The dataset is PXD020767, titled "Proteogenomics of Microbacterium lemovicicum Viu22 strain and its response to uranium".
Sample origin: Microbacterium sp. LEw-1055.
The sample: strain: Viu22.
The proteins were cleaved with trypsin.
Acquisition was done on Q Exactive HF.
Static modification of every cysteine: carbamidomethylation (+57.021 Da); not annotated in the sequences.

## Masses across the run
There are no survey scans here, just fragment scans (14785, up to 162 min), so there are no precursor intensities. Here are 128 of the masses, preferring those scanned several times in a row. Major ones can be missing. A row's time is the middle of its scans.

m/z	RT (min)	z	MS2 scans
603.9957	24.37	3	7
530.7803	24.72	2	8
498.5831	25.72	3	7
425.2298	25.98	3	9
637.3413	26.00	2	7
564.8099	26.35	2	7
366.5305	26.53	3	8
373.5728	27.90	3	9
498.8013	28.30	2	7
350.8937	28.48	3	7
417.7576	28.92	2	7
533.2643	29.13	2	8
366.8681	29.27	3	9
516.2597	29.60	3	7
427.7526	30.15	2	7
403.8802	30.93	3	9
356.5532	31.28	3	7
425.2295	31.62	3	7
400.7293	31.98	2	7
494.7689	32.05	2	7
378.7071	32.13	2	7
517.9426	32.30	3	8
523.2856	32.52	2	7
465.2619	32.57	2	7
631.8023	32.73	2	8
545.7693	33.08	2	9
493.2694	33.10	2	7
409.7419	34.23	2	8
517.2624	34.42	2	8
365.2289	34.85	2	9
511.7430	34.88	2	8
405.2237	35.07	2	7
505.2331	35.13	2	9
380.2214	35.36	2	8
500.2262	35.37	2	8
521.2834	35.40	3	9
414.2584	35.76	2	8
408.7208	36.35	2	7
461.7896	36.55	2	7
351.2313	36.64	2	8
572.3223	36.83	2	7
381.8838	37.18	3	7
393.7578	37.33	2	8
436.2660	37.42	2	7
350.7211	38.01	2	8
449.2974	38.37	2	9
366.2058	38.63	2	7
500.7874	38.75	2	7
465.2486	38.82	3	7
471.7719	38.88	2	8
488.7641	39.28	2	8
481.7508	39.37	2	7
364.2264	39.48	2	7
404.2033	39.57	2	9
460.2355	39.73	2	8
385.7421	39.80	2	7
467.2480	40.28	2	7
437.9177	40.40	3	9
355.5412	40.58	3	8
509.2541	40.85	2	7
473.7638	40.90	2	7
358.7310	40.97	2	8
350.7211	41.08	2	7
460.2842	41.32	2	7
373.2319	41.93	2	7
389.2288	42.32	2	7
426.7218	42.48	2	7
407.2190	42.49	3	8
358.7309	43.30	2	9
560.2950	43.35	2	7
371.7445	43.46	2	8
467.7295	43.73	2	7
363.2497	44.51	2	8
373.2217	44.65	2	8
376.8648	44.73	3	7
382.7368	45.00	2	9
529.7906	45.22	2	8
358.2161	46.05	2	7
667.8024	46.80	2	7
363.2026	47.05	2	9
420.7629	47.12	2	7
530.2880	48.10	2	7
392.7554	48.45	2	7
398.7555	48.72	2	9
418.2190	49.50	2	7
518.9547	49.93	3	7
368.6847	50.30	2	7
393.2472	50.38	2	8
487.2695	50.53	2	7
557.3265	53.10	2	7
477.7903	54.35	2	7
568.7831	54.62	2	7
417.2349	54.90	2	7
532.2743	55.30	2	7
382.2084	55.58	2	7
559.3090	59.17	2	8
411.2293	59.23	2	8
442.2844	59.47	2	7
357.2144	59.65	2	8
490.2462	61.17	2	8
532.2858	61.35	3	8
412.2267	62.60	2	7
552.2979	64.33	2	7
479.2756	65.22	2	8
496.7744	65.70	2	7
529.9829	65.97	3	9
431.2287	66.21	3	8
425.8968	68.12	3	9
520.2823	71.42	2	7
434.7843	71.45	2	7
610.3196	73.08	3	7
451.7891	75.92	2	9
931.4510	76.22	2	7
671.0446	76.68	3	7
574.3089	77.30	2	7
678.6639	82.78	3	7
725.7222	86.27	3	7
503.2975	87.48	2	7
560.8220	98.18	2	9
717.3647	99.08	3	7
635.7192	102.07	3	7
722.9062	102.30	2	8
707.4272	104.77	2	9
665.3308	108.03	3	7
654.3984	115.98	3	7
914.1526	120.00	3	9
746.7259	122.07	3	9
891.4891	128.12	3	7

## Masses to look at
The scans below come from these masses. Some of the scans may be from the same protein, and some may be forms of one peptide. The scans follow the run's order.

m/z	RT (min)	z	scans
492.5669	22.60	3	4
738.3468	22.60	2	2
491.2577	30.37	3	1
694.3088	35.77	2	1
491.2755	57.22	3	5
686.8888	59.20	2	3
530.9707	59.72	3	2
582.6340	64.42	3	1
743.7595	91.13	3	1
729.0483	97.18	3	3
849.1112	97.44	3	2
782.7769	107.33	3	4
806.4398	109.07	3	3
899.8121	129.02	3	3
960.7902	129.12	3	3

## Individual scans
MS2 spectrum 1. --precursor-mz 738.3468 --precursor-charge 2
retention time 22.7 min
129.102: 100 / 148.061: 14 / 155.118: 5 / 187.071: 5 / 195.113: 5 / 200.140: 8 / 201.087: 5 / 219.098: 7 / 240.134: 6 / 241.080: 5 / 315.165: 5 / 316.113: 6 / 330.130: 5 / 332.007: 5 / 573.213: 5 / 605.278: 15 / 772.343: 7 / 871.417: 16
Sequence: KADAADEAVKEEAE
Estimated confidence: probable, 90%
Annotation:
y1: 148.061
b2: 200.140
y2-18: 201.087
y2: 219.098
b3: 315.165
ADE internal: 316.113
y3-18: 330.130
y5: 605.278
b8: 772.343
b9: 871.417

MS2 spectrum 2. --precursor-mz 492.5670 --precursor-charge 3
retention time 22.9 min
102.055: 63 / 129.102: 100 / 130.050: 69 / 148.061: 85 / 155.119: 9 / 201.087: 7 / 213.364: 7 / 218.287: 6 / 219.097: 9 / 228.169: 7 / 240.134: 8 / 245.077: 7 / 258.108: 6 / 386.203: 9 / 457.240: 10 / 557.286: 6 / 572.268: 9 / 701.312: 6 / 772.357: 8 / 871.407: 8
Same neutral mass as scan 1, in a different charge state and at about the same time. Recurring here: scan 1's b8, b9, y1 and y2.
Sequence: KADAADEAVKEEAE
Estimated confidence: secure, 99%
Annotation:
immonium E: 102.055
y1-18: 130.050
y1: 148.061
y2-18: 201.087
y2: 219.097
VK internal: 228.169
DE internal: 245.077
ADA internal: 258.108
b4: 386.203
b5: 457.240
b6: 572.268
b7: 701.312
b8: 772.357
b9: 871.407

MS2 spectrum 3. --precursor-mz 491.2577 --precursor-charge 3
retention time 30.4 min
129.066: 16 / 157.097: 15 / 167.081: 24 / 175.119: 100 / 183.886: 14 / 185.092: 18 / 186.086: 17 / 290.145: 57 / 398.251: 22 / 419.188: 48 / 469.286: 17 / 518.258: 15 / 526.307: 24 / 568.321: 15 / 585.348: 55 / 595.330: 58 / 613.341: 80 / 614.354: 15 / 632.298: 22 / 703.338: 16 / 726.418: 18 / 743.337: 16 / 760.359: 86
Sequence: RAIGAGSVGANVEDR
Estimated confidence: secure, 99%
Annotation:
GA internal: 129.066
VG internal: 157.097
y1: 175.119
AN internal: 186.086
y2: 290.145
b4: 398.251
y3: 419.188
b5: 469.286
y4: 518.258
b6: 526.307
a7: 585.348
b7-18: 595.330
b7: 613.341
y5: 632.298
y6: 703.338
y7-17: 743.337
y7: 760.359

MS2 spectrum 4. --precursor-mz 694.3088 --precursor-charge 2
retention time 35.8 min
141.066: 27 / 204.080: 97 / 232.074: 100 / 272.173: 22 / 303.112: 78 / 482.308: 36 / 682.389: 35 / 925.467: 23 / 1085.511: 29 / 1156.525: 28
Sequence: CAACGADAEPLPR
Estimated confidence: secure, 99%
Annotation:
a2: 204.080
b2: 232.074
y2: 272.173
b3: 303.112
y4: 482.308
y6: 682.389
y9: 925.467
y10: 1085.511
y11: 1156.525

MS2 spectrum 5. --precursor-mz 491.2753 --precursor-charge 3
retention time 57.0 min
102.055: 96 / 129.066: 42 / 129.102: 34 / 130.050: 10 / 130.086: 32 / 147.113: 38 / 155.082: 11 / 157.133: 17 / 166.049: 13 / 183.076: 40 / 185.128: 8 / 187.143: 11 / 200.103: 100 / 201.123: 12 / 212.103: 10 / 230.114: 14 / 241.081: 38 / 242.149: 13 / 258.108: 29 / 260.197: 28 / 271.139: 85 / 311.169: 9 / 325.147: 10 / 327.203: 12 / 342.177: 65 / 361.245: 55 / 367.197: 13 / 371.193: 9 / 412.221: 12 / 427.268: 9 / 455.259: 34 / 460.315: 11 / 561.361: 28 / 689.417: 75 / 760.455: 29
Sequence: AQAALQEAGATVTLK
Estimated confidence: secure, 99%
Annotation:
immonium E: 102.055
AG internal: 129.066
y1-18: 129.102
y1-17: 130.086
y1: 147.113
AL-28 internal: 157.133
b2-17: 183.076
AL internal: 185.128
b2: 200.103
TV internal: 201.123
GAT-18 internal: 212.103
GAT internal: 230.114
LQ internal: 242.149
QE internal: 258.108
y2: 260.197
b3: 271.139
b4-17: 325.147
b4: 342.177
y3: 361.245
LQE internal: 371.193
a5: 427.268
b5: 455.259
y4: 460.315
y5: 561.361
y7: 689.417
y8: 760.455

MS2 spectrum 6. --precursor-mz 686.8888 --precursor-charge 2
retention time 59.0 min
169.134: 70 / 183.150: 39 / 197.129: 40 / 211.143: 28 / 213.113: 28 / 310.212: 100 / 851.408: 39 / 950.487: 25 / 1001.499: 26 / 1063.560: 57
Sequence: IPVLVGTADASTTK
Estimated confidence: probable, 90%
Annotation:
PV-28 internal: 169.134
a2: 183.150
PV internal: 197.129
b2: 211.143
b3: 310.212
y9: 851.408
y10: 950.487
y11: 1063.560

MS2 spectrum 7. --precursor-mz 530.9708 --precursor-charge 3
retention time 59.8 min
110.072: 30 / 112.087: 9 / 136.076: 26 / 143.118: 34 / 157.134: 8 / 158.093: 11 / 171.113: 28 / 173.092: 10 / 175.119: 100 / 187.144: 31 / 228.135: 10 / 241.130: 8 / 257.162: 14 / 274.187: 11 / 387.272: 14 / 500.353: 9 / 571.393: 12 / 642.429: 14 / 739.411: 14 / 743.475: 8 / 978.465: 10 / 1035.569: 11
Sequence: LGGATRYETAALIVR
Estimated confidence: secure, 99%
Annotation:
immonium R-17: 112.087
immonium Y: 136.076
a2: 143.118
y1-17: 158.093
b2: 171.113
AT internal: 173.092
y1: 175.119
b3: 228.135
y2-17: 257.162
y2: 274.187
y3: 387.272
y4: 500.353
y5: 571.393
y6: 642.429
y14^2+: 739.411
y7: 743.475

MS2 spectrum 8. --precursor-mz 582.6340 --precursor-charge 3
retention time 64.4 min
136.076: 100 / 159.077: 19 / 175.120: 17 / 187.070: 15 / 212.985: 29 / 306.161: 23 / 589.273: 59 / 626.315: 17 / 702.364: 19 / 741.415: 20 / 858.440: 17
Sequence: TREGVTVDSVLGPEMR
Estimated confidence: probable, 90%
Annotation:
EG-28 internal: 159.077
y1: 175.120
EG internal: 187.070
y2: 306.161
y5: 589.273
y6: 702.364
b8: 858.440

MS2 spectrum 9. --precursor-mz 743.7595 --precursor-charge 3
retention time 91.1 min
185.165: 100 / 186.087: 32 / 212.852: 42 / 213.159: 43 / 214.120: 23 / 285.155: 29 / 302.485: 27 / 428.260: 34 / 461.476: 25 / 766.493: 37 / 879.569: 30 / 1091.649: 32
Sequence: LVANVVENVEAPDLPKLPVGR
Estimated confidence: probable, 90%
Annotation:
a2: 185.165
AN internal: 186.087
b2: 213.159
NV internal: 214.120
VAN internal: 285.155
y4: 428.260
y7: 766.493
y8: 879.569
y10: 1091.649

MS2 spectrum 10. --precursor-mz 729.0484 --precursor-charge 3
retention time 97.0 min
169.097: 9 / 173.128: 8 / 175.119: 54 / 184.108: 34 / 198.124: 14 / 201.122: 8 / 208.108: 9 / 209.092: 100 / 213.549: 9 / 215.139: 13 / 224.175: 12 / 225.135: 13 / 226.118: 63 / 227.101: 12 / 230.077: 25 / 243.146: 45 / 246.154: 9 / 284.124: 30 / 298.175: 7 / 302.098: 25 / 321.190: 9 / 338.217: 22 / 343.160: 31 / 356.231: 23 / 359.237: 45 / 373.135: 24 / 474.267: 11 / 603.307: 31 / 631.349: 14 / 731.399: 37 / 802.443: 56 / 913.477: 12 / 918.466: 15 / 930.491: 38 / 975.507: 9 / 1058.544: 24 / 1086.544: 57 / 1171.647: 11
Sequence: unknown
Seems to contain ions of: NKLNDLEDALQQAKEDLAR (3+, m/z 728.71): y1 175.119, b2 243.146, y2 246.154, b3 356.231, y3 359.237, y4 474.267, y5 603.307, y7 802.443, y10 1171.647

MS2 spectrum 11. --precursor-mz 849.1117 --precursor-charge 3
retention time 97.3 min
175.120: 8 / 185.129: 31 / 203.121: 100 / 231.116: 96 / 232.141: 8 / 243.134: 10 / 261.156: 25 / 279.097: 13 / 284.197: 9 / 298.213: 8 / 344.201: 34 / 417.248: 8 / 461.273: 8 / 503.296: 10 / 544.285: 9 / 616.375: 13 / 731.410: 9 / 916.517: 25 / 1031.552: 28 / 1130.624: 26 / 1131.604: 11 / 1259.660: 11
Sequence: MVLALESPTSGSIEVDGKDIASLGR
Estimated confidence: probable, 90%
Annotation:
y1: 175.120
LA internal: 185.129
a2: 203.121
b2: 231.116
y2: 232.141
LE internal: 243.134
VLA internal: 284.197
LAL internal: 298.213
b3: 344.201
y5: 503.296
y6: 616.375
y7: 731.410
y9: 916.517
y10: 1031.552
y11: 1130.624
y12: 1259.660

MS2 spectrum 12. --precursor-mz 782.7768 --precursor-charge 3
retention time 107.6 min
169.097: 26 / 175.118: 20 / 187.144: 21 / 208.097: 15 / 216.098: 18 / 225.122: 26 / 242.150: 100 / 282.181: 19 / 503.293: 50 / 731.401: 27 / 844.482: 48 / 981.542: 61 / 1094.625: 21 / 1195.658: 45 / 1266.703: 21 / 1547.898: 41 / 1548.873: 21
Sequence: LQQTLNTPALATLHLLDSQLR
Estimated confidence: secure, 99%
Annotation:
PA internal: 169.097
y1: 175.118
NT internal: 216.098
b2-17: 225.122
b2: 242.150
PAL internal: 282.181
y4: 503.293
y6: 731.401
y7: 844.482
y8: 981.542
y9: 1094.625
y10: 1195.658
y11: 1266.703
y14: 1547.898

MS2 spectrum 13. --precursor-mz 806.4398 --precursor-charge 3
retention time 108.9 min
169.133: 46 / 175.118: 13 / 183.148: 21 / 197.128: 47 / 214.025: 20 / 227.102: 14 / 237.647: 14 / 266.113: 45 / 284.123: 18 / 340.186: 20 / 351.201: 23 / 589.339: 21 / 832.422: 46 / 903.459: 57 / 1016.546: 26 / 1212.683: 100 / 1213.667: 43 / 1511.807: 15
Sequence: EGPLGPELLAEVPVIAGADAASGKR
Estimated confidence: probable, 90%
Annotation:
VP-28 internal: 169.133
y1: 175.118
VP internal: 197.128
PE internal: 227.102
b3-18: 266.113
b3: 284.123
PEL internal: 340.186
y6: 589.339
y9: 832.422
y10: 903.459
y11: 1016.546
y16: 1511.807

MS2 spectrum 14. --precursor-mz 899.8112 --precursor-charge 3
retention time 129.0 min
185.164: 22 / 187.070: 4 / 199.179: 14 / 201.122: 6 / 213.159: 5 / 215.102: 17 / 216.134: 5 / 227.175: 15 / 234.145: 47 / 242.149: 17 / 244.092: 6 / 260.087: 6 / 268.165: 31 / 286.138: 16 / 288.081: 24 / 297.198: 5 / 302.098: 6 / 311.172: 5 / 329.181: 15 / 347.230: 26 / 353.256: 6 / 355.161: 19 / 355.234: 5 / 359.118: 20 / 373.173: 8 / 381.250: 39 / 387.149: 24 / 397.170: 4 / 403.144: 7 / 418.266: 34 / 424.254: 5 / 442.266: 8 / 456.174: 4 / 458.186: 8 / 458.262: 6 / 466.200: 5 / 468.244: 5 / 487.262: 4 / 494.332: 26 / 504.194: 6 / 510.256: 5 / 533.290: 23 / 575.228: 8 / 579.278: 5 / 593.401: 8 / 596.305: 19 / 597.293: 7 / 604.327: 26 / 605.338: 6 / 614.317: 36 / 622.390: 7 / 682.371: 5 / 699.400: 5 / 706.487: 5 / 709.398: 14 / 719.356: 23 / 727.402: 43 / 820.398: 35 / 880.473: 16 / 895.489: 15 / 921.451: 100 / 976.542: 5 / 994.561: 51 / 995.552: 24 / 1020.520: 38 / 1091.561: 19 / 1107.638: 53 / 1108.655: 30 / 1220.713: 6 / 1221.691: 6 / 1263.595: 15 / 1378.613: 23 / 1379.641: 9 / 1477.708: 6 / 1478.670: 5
Sequence: IGDSIQLPAVLLVDGDAVTTDADALSK
Estimated confidence: secure, 99%
Annotation:
VL-28 internal: 185.164
DA internal: 187.070
LL-28 internal: 199.179
y4-17^2+: 201.122
VL internal: 213.159
VD internal: 215.102
y2-18: 216.134
LL internal: 227.175
y2: 234.145
IQ internal: 242.149
GDA internal: 244.092
GDS internal: 260.087
PAV internal: 268.165
b3: 286.138
DGD internal: 288.081
DAD internal: 302.098
SIQ-18 internal: 311.172
SIQ internal: 329.181
y3: 347.230
b4-18: 355.161
IQL internal: 355.234
DGDA internal: 359.118
b4: 373.173
LPAV internal: 381.250
VDGD internal: 387.149
TDAD internal: 403.144
y4: 418.266
SIQL internal: 442.266
b5-18: 468.244
PAVLL internal: 494.332
y5: 533.290
PAVLLV internal: 593.401
b6-18: 596.305
b6-17: 597.293
y6: 604.327
b6: 614.317
a7: 699.400
b7-18: 709.398
y7: 719.356
b7: 727.402
y8: 820.398
b9: 895.489
y9: 921.451
b10-18: 976.542
b10: 994.561
y10: 1020.520
y11: 1091.561
b11: 1107.638
b12: 1220.713
y13: 1263.595
y14: 1378.613
y15: 1477.708

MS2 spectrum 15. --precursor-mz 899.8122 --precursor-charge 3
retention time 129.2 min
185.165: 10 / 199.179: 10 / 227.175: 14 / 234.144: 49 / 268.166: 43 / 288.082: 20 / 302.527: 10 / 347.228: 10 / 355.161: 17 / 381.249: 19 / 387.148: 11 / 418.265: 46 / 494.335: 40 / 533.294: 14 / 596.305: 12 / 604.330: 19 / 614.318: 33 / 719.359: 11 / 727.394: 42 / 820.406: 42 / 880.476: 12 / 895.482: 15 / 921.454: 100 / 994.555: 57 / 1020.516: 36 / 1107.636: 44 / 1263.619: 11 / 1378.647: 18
The same precursor as scan 14 and at about the same time. Recurring here: that scan's y4, y5, y6, y7, y8, y9, y10 and y13.
Sequence: IGDSIQLPAVLLVDGDAVTTDADALSK
Estimated confidence: secure, 99%
Annotation:
LL-28 internal: 199.179
LL internal: 227.175
y2: 234.144
PAV internal: 268.166
DGD internal: 288.082
y3: 347.228
b4-18: 355.161
LPAV internal: 381.249
VDGD internal: 387.148
y4: 418.265
PAVLL internal: 494.335
y5: 533.294
b6-18: 596.305
y6: 604.330
b6: 614.318
y7: 719.359
b7: 727.394
y8: 820.406
b9: 895.482
y9: 921.454
b10: 994.555
y10: 1020.516
b11: 1107.636
y13: 1263.619
y14: 1378.647

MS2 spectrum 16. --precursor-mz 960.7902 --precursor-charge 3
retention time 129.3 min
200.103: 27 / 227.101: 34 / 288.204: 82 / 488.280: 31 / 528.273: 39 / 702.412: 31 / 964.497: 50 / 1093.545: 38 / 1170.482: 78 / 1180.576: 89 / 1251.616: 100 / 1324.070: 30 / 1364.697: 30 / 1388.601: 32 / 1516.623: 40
Sequence: ERELPEADDDFAQIASEFDTIAELR
Estimated confidence: probable, 90%
From: Trigger factor (tig, A0AAD3X5Z6, Microbacterium maritypicum)
Annotation:
AQ internal: 200.103
PE internal: 227.101
y2: 288.204
y4: 488.280
b4: 528.273
y6: 702.412
y8: 964.497
y9: 1093.545
b10: 1170.482
y10: 1180.576
y11: 1251.616
y12: 1364.697
b12: 1388.601

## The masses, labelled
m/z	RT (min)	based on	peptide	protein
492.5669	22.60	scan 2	KADAADEAVKEEAE	-
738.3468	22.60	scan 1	KADAADEAVKEEAE	-
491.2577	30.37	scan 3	RAIGAGSVGANVEDR	-
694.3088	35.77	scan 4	CAACGADAEPLPR	-
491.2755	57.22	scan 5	AQAALQEAGATVTLK	-
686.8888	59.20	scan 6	IPVLVGTADASTTK	-
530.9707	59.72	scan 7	LGGATRYETAALIVR	-
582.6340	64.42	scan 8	TREGVTVDSVLGPEMR	-
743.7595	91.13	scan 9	LVANVVENVEAPDLPKLPVGR	-
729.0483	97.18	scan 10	no label	-
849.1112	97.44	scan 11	MVLALESPTSGSIEVDGKDIASLGR	-
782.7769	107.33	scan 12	LQQTLNTPALATLHLLDSQLR	-
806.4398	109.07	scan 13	EGPLGPELLAEVPVIAGADAASGKR	-
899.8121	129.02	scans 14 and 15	IGDSIQLPAVLLVDGDAVTTDADALSK	-
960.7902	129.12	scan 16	ERELPEADDDFAQIASEFDTIAELR	tig